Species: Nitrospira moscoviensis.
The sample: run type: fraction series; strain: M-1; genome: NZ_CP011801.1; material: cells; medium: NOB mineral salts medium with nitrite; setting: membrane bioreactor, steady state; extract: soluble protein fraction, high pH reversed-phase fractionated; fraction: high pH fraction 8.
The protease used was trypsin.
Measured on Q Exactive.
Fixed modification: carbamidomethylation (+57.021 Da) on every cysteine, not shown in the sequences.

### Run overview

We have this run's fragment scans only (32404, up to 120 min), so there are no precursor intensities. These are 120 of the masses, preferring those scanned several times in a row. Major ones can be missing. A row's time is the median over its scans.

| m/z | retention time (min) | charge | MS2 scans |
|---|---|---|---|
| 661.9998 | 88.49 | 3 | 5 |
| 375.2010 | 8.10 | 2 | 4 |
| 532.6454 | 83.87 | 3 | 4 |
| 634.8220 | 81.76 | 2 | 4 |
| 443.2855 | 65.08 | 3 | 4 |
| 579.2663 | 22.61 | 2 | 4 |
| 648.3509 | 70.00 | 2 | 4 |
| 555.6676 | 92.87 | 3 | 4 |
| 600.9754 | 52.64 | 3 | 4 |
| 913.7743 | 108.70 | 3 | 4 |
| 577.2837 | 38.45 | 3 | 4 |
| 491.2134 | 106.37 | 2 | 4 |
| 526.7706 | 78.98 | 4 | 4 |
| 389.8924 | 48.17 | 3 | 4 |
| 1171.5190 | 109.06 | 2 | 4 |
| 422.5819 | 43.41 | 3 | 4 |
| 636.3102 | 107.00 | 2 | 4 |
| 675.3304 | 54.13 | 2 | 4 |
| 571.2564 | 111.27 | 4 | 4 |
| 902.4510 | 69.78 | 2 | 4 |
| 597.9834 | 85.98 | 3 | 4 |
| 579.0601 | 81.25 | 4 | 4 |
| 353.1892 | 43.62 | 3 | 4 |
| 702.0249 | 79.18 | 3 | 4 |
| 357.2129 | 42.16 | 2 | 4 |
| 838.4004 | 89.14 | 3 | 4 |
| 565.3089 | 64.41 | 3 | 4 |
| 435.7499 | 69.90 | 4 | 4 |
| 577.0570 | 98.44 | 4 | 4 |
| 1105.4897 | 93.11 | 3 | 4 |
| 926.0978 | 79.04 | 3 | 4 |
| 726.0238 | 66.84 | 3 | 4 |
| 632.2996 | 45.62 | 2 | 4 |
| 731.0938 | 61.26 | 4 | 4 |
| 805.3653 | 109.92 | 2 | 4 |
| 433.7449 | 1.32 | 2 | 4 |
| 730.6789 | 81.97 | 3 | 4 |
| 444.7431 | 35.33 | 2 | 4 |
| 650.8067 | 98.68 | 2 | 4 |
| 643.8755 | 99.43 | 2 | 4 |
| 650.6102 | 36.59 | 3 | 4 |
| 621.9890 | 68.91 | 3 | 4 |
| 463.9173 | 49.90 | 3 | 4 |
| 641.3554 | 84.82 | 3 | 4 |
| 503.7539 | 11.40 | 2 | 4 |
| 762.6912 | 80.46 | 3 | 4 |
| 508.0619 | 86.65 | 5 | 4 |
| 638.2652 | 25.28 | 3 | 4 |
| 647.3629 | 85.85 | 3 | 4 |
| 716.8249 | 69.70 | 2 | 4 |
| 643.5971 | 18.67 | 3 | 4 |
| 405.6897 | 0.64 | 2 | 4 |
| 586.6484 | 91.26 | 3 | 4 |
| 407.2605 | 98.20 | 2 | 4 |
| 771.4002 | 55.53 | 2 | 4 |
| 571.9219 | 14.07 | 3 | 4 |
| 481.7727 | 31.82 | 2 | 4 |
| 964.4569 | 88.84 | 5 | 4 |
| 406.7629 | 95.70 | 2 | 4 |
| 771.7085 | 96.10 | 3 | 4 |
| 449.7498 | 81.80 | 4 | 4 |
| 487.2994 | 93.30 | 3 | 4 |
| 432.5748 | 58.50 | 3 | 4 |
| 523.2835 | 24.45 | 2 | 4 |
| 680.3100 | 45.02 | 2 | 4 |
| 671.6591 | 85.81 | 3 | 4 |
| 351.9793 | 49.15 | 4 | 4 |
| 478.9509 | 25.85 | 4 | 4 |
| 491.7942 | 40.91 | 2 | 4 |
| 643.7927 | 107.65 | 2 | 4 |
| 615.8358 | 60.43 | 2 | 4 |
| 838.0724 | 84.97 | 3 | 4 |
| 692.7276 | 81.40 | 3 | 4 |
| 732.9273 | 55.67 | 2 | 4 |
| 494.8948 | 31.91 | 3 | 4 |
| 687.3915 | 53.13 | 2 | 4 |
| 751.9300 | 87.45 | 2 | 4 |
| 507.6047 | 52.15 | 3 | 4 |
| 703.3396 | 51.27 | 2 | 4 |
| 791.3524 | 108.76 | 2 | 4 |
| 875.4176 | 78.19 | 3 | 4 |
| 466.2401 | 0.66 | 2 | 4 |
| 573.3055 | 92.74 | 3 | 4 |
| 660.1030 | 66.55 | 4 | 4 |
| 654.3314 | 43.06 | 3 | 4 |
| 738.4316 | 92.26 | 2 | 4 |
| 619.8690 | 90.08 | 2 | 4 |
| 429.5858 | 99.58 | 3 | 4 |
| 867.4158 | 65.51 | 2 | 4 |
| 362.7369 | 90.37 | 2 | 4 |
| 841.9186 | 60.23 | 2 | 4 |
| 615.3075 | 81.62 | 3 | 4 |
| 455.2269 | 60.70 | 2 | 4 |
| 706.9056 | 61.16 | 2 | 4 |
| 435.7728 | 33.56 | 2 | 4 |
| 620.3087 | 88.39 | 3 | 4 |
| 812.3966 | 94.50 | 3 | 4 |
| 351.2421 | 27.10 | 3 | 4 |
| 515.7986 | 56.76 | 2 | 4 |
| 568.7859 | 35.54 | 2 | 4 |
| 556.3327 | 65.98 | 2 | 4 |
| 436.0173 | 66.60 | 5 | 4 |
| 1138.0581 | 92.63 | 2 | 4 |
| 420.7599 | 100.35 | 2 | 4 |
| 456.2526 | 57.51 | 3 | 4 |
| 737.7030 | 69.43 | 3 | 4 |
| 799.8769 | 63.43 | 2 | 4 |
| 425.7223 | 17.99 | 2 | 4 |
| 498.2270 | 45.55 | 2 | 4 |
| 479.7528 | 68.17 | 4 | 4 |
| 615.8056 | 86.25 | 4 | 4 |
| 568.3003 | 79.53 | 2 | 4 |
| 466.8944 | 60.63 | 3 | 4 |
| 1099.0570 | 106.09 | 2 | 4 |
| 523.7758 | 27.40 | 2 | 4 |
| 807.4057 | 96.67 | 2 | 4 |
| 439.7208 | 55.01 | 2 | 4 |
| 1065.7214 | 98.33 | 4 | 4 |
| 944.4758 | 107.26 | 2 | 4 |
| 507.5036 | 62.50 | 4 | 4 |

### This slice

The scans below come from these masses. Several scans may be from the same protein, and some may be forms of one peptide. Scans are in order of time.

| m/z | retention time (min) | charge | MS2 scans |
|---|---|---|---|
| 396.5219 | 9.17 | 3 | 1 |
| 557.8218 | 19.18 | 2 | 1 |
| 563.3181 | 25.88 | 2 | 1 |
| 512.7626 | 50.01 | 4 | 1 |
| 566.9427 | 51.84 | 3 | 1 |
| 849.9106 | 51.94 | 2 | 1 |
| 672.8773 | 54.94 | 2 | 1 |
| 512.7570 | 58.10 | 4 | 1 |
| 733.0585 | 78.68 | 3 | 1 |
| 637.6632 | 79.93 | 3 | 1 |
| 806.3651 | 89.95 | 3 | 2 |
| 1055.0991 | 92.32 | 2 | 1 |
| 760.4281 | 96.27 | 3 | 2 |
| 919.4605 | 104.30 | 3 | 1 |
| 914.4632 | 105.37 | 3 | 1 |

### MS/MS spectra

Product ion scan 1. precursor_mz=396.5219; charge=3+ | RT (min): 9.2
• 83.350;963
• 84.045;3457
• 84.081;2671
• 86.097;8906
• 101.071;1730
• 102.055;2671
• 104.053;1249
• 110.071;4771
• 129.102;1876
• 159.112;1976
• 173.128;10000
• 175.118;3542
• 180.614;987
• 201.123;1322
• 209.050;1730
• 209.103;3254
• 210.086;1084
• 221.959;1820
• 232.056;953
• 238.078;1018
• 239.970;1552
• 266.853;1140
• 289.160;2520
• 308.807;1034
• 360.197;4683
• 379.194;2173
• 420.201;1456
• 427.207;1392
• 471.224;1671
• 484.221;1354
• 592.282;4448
Candidate peptides:
1) HAFAGESQANR | secure
Identified fragments: [(175.118, "y1"), (289.160, "y2"), (360.197, "y3"), (209.103, "b2"), (427.207, "b4"), (471.224, "y4-NH3"), (84.045, "Imm-E-H2O"), (101.071, "Imm-Q"), (102.055, "Imm-E"), (110.071, "Imm-H")]

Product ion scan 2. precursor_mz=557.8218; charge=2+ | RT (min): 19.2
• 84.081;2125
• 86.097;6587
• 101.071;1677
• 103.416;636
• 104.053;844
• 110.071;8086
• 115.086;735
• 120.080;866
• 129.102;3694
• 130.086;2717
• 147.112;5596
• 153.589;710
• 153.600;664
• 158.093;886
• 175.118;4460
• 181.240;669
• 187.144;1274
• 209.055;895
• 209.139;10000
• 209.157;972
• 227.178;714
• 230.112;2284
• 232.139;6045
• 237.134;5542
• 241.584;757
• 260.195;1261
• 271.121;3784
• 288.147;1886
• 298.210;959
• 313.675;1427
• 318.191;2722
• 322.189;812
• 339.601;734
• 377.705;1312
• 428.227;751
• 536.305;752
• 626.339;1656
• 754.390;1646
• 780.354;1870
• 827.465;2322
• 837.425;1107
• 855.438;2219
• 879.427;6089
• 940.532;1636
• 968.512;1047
Candidate peptides:
1) MRPLQQTIK | secure
Identified fragments: [(147.112, "y1"), (260.195, "y2"), (288.147, "b2"), (626.339, "b5"), (313.675, "b5 2+"), (754.390, "b6"), (377.705, "b6 2+"), (855.438, "b7"), (428.227, "b7 2+"), (968.512, "b8"), (129.102, "y1-H2O"), (130.086, "y1-NH3"), (271.121, "b2-NH3"), (837.425, "b7-H2O"), (940.532, "a8"), (84.081, "Imm-K-NH3"), (86.097, "Imm-L/I"), (101.071, "Imm-Q"), (104.053, "Imm-M")]

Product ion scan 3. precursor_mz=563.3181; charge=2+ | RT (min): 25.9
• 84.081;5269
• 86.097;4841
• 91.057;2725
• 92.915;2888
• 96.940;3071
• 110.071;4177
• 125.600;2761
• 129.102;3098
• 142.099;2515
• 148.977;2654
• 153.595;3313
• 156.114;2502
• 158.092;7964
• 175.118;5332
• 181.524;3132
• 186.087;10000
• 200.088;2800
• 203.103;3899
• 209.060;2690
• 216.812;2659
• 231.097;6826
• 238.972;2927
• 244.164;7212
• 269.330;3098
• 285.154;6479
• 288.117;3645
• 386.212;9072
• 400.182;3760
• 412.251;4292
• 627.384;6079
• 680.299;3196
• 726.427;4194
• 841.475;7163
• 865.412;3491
Candidate peptides:
1) NAVDVLKPGGR | secure
Identified fragments: [(175.118, "y1"), (386.212, "y4"), (627.384, "y6"), (841.475, "y8"), (186.087, "b2"), (285.154, "b3"), (400.182, "b4"), (158.092, "a2"), (84.081, "Imm-K-NH3"), (86.097, "Imm-L/I")]

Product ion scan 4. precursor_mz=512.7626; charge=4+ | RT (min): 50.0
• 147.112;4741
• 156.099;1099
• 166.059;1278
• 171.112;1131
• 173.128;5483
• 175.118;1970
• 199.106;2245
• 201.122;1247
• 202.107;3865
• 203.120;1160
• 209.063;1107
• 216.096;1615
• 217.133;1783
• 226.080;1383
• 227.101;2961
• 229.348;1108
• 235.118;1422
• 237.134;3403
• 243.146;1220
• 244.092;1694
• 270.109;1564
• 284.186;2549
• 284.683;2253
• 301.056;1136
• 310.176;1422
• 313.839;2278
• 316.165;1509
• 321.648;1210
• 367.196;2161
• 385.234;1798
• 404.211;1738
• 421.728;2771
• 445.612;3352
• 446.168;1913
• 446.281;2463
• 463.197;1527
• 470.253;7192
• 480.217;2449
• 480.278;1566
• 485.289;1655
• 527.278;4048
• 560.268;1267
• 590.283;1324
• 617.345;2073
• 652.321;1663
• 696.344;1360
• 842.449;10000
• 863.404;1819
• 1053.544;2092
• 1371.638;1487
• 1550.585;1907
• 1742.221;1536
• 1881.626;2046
Candidate peptides:
1) NEVHPFASIGGPPQHLGYK | secure
Identified fragments: [(147.112, "y1"), (310.176, "y2"), (367.196, "y3"), (480.278, "y4"), (617.345, "y5"), (842.449, "y7"), (421.728, "y7 2+"), (470.253, "y8 2+"), (313.839, "y8 3+"), (1053.544, "y10"), (527.278, "y10 2+"), (244.092, "b2"), (480.217, "b4"), (652.321, "b13 2+"), (226.080, "b2-H2O"), (463.197, "b4-NH3"), (216.096, "a2"), (171.112, "int. IG"), (173.128, "int. SI-CO"), (201.122, "int. SI"), (235.118, "int. HP"), (237.134, "int. VH"), (316.165, "int. PFA"), (696.344, "int. PQHLGY")]

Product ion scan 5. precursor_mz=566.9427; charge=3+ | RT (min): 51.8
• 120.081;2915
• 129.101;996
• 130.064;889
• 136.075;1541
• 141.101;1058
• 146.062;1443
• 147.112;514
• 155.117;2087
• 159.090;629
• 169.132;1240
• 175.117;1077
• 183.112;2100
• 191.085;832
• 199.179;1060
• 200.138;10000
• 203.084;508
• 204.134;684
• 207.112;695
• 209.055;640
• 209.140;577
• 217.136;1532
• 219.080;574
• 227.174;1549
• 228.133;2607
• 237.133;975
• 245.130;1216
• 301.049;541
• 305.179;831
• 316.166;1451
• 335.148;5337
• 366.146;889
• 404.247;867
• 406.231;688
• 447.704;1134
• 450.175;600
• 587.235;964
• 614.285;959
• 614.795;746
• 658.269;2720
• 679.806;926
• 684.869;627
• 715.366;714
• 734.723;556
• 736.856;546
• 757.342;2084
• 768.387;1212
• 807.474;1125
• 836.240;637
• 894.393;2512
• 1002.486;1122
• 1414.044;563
Candidate peptides:
1) NILMAYVHVAHDCR | secure
Identified fragments: [(175.117, "y1"), (335.148, "y2"), (450.175, "y3"), (587.235, "y4"), (658.269, "y5"), (757.342, "y6"), (894.393, "y7"), (447.704, "y7 2+"), (614.285, "y10 2+"), (679.806, "y11 2+"), (228.133, "b2"), (200.138, "a2"), (199.179, "int. IL-CO"), (203.084, "int. MA"), (209.140, "int. VH-CO"), (217.136, "int. LM-CO"), (227.174, "int. IL"), (237.133, "int. VH"), (245.130, "int. LM"), (316.166, "int. LMA"), (136.075, "Imm-Y")]
Another precursor seems to contribute: MSFTNFTTGK (2+), giving y1 147.112, y2 204.134, b2 219.080, y3 305.179, b3 366.146, y7 768.387, y9 1002.486

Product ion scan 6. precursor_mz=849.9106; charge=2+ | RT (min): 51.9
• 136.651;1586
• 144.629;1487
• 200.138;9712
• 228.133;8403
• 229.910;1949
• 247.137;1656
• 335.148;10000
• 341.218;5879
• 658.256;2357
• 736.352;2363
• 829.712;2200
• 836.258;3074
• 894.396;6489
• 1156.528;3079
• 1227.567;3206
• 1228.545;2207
Same neutral mass as scan 5, in a different charge state and at about the same time. Recurring here: scan 5's b2, y2 and y7.
Candidate peptides:
1) NILMAYVHVAHDCR | probable
Identified fragments: [(335.148, "y2"), (894.396, "y7"), (1156.528, "y9"), (1227.567, "y10"), (736.352, "y12 2+"), (228.133, "b2"), (341.218, "b3"), (200.138, "a2")]

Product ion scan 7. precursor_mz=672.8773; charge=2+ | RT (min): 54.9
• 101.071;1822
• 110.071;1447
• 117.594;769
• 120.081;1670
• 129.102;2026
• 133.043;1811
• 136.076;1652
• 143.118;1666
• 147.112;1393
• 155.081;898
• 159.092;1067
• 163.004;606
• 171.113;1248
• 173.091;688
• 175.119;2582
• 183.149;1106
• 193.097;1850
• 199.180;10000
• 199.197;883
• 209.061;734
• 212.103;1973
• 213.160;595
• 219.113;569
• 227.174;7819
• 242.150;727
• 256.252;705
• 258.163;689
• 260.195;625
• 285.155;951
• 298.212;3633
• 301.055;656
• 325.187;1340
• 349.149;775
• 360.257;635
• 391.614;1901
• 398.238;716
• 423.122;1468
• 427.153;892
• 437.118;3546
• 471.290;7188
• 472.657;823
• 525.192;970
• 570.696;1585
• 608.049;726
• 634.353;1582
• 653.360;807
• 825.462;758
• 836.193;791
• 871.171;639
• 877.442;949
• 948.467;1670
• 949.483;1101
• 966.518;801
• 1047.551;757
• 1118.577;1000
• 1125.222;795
Candidate peptides:
1) LIAVAENYPNLK | secure
Identified fragments: [(147.112, "y1"), (260.195, "y2"), (471.290, "y4"), (634.353, "y5"), (877.442, "y7"), (948.467, "y8"), (1047.551, "y9"), (1118.577, "y10"), (227.174, "b2"), (298.212, "b3"), (129.102, "y1-H2O"), (199.180, "a2"), (143.118, "int. AV-CO"), (171.113, "int. AV"), (212.103, "int. PN"), (242.150, "int. AVA"), (325.187, "int. PNL"), (136.076, "Imm-Y")]

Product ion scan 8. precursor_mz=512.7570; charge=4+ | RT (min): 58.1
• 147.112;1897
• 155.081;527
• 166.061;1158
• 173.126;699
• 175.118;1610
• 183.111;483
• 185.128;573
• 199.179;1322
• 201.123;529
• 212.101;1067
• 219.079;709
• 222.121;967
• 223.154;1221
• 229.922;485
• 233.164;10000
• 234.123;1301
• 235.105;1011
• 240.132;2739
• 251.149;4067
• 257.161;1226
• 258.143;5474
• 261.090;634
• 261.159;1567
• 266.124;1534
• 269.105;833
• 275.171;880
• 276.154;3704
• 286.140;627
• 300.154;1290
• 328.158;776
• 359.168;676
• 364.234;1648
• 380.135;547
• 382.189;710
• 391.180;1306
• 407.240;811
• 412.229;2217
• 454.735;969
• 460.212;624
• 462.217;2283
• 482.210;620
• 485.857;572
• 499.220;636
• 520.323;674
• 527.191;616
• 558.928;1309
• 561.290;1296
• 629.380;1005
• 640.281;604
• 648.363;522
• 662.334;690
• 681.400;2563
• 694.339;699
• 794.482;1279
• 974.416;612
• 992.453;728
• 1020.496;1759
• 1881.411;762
Candidate peptides:
1) FILHMEEKPNFTVADEK | secure
Identified fragments: [(147.112, "y1"), (276.154, "y2"), (391.180, "y3"), (462.217, "y4"), (561.290, "y5"), (662.334, "y6"), (1020.496, "y9"), (558.928, "y14 3+"), (261.159, "b2"), (258.143, "y2-H2O"), (233.164, "a2"), (286.140, "int. VAD"), (359.168, "int. PNF"), (364.234, "int. ILH"), (382.189, "int. LHM"), (527.191, "int. HMEE")]

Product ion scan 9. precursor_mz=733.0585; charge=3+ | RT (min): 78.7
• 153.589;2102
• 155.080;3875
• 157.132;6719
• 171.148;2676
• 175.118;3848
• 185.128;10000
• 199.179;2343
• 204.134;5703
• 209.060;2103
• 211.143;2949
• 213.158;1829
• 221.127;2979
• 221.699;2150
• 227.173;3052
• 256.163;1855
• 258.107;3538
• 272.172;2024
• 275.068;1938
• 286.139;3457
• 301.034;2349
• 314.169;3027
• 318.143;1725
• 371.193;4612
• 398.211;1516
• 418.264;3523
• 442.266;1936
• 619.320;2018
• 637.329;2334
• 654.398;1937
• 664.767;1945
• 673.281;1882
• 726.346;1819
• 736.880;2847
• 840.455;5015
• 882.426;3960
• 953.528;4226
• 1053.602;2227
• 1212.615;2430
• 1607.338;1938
Candidate peptides:
1) LAADVVVGPYCVIGEHVTIGK | probable
Identified fragments: [(204.134, "y2"), (418.264, "y4"), (654.398, "y6"), (840.455, "y8"), (953.528, "y9"), (736.880, "y13 2+"), (185.128, "b2"), (256.163, "b3"), (371.193, "b4"), (157.132, "a2"), (258.107, "int. AAD"), (286.139, "int. ADV"), (314.169, "int. DVV"), (318.143, "int. GPY")]

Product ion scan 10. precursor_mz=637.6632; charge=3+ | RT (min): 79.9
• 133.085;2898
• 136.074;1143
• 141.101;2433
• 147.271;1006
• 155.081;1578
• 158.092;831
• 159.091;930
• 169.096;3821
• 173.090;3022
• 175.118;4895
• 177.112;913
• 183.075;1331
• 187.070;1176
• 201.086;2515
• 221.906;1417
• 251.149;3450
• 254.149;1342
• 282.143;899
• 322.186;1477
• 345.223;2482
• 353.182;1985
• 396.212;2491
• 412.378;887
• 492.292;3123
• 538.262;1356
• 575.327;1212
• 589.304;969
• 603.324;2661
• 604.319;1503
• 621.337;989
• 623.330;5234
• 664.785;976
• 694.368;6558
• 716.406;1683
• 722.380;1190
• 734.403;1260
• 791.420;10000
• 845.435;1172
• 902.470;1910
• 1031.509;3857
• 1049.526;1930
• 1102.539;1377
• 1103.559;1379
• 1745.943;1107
Candidate peptides:
1) EAVALHLEGEAPAMFGLR | secure
Identified fragments: [(175.118, "y1"), (345.223, "y3"), (492.292, "y4"), (623.330, "y5"), (694.368, "y6"), (791.420, "y7"), (396.212, "y7 2+"), (201.086, "b2"), (621.337, "b6"), (1049.526, "b10"), (158.092, "y1-NH3"), (183.075, "b2-H2O"), (282.143, "b3-H2O"), (353.182, "b4-H2O"), (603.324, "b6-H2O"), (716.406, "b7-H2O"), (902.470, "b9-H2O"), (1031.509, "b10-H2O"), (1102.539, "b11-H2O"), (173.090, "a2"), (141.101, "int. AP-CO"), (169.096, "int. AP"), (187.070, "int. EG"), (251.149, "int. LH"), (322.186, "int. ALH")]

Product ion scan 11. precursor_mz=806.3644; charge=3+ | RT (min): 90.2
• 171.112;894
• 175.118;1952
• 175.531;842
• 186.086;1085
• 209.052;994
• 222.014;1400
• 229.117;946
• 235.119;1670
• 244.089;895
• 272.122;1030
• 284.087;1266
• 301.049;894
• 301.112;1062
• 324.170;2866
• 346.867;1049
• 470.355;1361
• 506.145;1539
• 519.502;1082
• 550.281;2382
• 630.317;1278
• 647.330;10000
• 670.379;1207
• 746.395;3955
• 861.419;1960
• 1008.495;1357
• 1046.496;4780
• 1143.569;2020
Candidate peptides:
1) VGDYAM[+15.9949]VGGCCAIGQDVPPFMR selected as M+1 | probable
Identified fragments: [(175.118, "y1"), (550.281, "y4"), (647.330, "y5"), (324.170, "y5 2+"), (746.395, "y6"), (861.419, "y7"), (1046.496, "y9"), (272.122, "b3"), (630.317, "y5-NH3"), (171.112, "int. IG"), (186.086, "int. GQ"), (244.089, "int. QD"), (301.112, "int. GQD")]

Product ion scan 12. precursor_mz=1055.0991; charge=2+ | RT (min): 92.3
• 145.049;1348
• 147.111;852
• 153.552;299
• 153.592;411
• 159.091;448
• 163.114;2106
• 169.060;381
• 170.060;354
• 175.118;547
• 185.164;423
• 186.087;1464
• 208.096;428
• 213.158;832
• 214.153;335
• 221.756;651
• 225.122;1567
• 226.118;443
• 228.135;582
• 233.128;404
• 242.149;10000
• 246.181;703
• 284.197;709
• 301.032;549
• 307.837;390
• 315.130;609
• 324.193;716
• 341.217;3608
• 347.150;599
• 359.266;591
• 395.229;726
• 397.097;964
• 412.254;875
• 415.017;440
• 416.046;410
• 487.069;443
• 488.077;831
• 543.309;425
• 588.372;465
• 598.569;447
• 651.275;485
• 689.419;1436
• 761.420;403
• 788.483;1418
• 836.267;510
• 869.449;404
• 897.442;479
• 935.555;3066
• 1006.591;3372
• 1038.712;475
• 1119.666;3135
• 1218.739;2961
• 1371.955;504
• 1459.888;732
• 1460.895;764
Candidate peptides: not identified

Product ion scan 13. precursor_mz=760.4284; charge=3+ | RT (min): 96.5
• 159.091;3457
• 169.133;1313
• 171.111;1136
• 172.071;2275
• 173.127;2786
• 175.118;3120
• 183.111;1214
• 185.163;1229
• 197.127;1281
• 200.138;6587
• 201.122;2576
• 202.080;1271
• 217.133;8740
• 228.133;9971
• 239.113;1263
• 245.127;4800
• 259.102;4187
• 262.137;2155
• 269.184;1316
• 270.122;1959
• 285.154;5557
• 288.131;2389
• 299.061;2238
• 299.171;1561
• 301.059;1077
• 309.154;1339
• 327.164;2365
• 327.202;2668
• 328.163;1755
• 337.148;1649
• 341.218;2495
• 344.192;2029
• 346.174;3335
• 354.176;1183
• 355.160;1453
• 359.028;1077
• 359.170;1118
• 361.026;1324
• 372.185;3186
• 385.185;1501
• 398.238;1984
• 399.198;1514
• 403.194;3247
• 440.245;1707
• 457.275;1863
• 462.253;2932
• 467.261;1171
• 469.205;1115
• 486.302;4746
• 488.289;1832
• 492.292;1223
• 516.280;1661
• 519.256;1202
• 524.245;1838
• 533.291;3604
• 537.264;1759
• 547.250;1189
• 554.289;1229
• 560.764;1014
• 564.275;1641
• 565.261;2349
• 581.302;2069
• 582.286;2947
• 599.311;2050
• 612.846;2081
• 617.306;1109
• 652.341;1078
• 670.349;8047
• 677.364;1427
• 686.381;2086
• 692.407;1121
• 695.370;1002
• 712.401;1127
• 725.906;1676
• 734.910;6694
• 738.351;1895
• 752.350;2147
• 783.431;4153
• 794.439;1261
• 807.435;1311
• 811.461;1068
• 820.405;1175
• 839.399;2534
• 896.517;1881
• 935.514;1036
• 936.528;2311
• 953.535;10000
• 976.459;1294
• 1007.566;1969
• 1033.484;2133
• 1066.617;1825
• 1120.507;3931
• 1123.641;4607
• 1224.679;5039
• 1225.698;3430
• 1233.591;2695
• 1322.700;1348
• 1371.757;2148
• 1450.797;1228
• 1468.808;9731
Candidate peptides:
1) LSNGLNIVPFTGIGLIHASLDK | secure
Identified fragments: [(262.137, "y2"), (462.253, "y4"), (533.291, "y5"), (670.349, "y6"), (783.431, "y7"), (896.517, "y8"), (953.535, "y9"), (1066.617, "y10"), (1123.641, "y11"), (1224.679, "y12"), (612.846, "y12 2+"), (1371.757, "y13"), (686.381, "y13 2+"), (1468.808, "y14"), (734.910, "y14 2+"), (201.122, "b2"), (372.185, "b4"), (599.311, "b6"), (712.401, "b7"), (811.461, "b8"), (652.341, "y6-H2O"), (327.164, "y6-NH3 2+"), (440.245, "y8-NH3 2+"), (1450.797, "y14-H2O"), (725.906, "y14-H2O 2+"), (183.111, "b2-H2O"), (354.176, "b4-H2O"), (355.160, "b4-NH3"), (467.261, "b5-H2O"), (581.302, "b6-H2O"), (582.286, "b6-NH3"), (695.370, "b7-NH3"), (794.439, "b8-NH3"), (173.127, "a2"), (344.192, "a4"), (169.133, "int. VP-CO"), (171.111, "int. GL"), (172.071, "int. NG"), (197.127, "int. VP"), (200.138, "int. LN-CO"), (202.080, "int. SN"), (217.133, "int. PF-CO"), (228.133, "int. LN"), (245.127, "int. PF"), (259.102, "int. SNG"), (285.154, "int. NGL"), (327.202, "int. NIV"), (328.163, "int. PFT-H2O"), (341.218, "int. LNI"), (346.174, "int. PFT"), (398.238, "int. GLNI"), (399.198, "int. NGLN"), (403.194, "int. PFTG"), (457.275, "int. IVPF"), (516.280, "int. PFTGI")]

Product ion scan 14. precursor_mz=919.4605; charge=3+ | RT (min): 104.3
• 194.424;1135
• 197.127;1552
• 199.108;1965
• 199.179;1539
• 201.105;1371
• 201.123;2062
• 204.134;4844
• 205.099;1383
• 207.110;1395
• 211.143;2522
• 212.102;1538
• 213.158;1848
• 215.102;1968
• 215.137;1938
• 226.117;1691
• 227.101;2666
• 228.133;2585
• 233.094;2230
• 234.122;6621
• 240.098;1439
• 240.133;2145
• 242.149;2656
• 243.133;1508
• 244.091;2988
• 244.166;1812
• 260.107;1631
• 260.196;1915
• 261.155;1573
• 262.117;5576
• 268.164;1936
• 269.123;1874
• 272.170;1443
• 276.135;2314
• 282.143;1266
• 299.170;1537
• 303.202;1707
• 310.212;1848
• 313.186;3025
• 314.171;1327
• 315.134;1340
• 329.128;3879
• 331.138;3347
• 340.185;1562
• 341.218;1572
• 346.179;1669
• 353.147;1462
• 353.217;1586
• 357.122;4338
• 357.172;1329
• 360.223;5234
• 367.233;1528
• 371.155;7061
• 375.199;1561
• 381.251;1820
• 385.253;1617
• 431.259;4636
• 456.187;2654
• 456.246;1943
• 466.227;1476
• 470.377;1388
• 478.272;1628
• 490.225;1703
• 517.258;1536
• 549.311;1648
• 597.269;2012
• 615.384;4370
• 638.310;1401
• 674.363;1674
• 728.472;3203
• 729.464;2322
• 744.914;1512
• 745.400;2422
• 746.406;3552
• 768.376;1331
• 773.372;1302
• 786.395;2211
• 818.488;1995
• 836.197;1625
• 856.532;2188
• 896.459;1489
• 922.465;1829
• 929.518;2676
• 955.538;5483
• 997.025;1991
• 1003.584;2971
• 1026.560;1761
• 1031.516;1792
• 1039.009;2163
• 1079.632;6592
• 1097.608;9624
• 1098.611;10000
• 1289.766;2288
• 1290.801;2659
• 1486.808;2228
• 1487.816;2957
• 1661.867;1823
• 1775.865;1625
Candidate peptides:
1) NFSFGPMM[+15.9949]QITPTGDLFQIALAGVGK | uncertain
2) NFSFGPM[+15.9949]MQITPTGDLFQIALAGVGK | uncertain
Identified fragments (best match): [(204.134, "y2"), (303.202, "y3"), (360.223, "y4"), (431.259, "y5"), (615.384, "y7"), (728.472, "y8"), (856.532, "y9"), (1003.584, "y10"), (1486.808, "y15"), (262.117, "b2"), (331.138, "b3-H2O"), (234.122, "a2"), (1487.816, "y15 13C")]

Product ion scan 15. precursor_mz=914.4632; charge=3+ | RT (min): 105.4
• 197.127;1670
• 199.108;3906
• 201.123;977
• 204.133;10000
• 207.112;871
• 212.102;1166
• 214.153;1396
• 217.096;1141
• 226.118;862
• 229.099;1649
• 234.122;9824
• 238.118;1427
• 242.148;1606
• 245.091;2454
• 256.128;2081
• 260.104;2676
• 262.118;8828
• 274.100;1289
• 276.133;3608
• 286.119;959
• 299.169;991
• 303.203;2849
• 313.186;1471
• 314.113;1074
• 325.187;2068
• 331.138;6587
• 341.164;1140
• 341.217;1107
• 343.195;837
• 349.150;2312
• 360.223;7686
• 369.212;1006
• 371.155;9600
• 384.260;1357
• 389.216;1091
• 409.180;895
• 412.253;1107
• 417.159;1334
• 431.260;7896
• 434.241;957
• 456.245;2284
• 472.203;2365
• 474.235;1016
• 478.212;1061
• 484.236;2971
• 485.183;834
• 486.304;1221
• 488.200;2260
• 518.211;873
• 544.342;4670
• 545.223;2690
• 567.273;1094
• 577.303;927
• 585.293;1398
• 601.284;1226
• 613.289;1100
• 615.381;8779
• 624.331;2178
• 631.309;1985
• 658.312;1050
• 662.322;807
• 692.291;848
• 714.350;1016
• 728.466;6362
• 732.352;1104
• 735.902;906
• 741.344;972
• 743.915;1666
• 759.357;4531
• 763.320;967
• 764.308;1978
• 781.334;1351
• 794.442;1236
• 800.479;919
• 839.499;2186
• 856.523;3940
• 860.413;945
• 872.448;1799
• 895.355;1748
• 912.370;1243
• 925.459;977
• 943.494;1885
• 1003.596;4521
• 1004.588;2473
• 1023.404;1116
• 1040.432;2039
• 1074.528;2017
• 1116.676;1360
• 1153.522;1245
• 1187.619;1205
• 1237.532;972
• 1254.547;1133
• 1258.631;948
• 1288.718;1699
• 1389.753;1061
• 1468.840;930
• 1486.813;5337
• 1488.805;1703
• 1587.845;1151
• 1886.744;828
Candidate peptides:
1) NFSFGPMMQITPTGDLFQIALAGVGK selected as M+1 | secure
Identified fragments: [(204.133, "y2"), (303.203, "y3"), (360.223, "y4"), (431.260, "y5"), (544.342, "y6"), (615.381, "y7"), (728.466, "y8"), (856.523, "y9"), (1003.596, "y10"), (1116.676, "y11"), (1288.718, "y13"), (1389.753, "y14"), (1486.813, "y15"), (743.915, "y15 2+"), (794.442, "y16 2+"), (262.118, "b2"), (349.150, "b3"), (781.334, "b7"), (912.370, "b8"), (1040.432, "b9"), (1153.522, "b10"), (1254.547, "b11"), (343.195, "y4-NH3"), (839.499, "y9-NH3"), (1187.619, "y23-H2O 2+"), (245.091, "b2-NH3"), (331.138, "b3-H2O"), (478.212, "b4-H2O"), (763.320, "b7-H2O"), (764.308, "b7-NH3"), (895.355, "b8-NH3"), (1023.404, "b9-NH3"), (1237.532, "b11-NH3"), (234.122, "a2"), (199.108, "int. TP"), (214.153, "int. QI-CO"), (229.099, "int. PM"), (238.118, "int. PTG-H2O"), (242.148, "int. QI"), (256.128, "int. PTG"), (260.104, "int. MQ"), (274.100, "int. TGD"), (276.133, "int. FQ"), (286.119, "int. GPM"), (313.186, "int. QIA"), (341.217, "int. LAGV"), (371.155, "int. PTGD"), (389.216, "int. LFQ"), (417.159, "int. GPMM"), (474.235, "int. MQIT"), (484.236, "int. PTGDL"), (488.200, "int. PMMQ"), (601.284, "int. PMMQI"), (631.309, "int. PTGDLF")]

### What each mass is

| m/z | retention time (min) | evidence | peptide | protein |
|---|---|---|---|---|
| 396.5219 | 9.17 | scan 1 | HAFAGESQANR | rbr |
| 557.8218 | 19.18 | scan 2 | MRPLQQTIK | HicB-like antitoxin of toxin-antitoxin system domain-containing protein (A0A0K2GJM5) |
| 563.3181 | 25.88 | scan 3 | NAVDVLKPGGR | mraW |
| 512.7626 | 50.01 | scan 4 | NEVHPFASIGGPPQHLGYK | lpxA |
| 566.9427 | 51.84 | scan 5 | NILMAYVHVAHDCR | lpxA |
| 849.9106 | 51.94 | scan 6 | NILMAYVHVAHDCR | lpxA |
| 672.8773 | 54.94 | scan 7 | LIAVAENYPNLK | LemA family protein (A0A0K2GJ93) |
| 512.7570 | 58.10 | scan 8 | FILHMEEKPNFTVADEK | LemA family protein (A0A0K2GJ93) |
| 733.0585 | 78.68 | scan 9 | LAADVVVGPYCVIGEHVTIGK | lpxA |
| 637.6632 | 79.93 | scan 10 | EAVALHLEGEAPAMFGLR | HicB-like antitoxin of toxin-antitoxin system domain-containing protein (A0A0K2GJM5) |
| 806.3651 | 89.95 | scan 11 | VGDYAM[+15.9949]VGGCCAIGQDVPPFMR selected as M+1 | lpxA |
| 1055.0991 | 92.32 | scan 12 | unknown | - |
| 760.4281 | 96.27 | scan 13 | LSNGLNIVPFTGIGLIHASLDK | Outer membrane protein beta-barrel domain-containing protein (A0A0K2G7H8) |
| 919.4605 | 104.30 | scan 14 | NFSFGPMM[+15.9949]QITPTGDLFQIALAGVGK (site uncertain) | Outer membrane protein beta-barrel domain-containing protein (A0A0K2G7H8) |
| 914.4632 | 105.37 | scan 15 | NFSFGPMMQITPTGDLFQIALAGVGK selected as M+1 | Outer membrane protein beta-barrel domain-containing protein (A0A0K2G7H8) |

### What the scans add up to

- Scans 2 and 10: 2 peptides of HicB-like antitoxin of toxin-antitoxin system domain-containing protein (NITMOv2_4787, A0A0K2GJM5). These scans cover residues 1-9 and 45-62 of its 81 residues.
- Scans 4, 5, 6, 9 and 11: 4 peptides of Acyl-[acyl-carrier-protein]--UDP-N-acetylglucosamine O-acyltransferase (lpxA, A0A0K2GG54). These scans cover residues 15-35, 55-73, 110-123 and 160-181 of its 270 residues.
- Scans 7 and 8: 2 peptides of LemA family protein (NITMOv2_4640, A0A0K2GJ93). These scans cover residues 114-125 and 173-189 of its 199 residues.
- Scans 13, 14 and 15: 2 peptides of Outer membrane protein beta-barrel domain-containing protein (NITMOv2_0393, A0A0K2G7H8). These scans cover residues 63-88 and 93-114 of its 181 residues.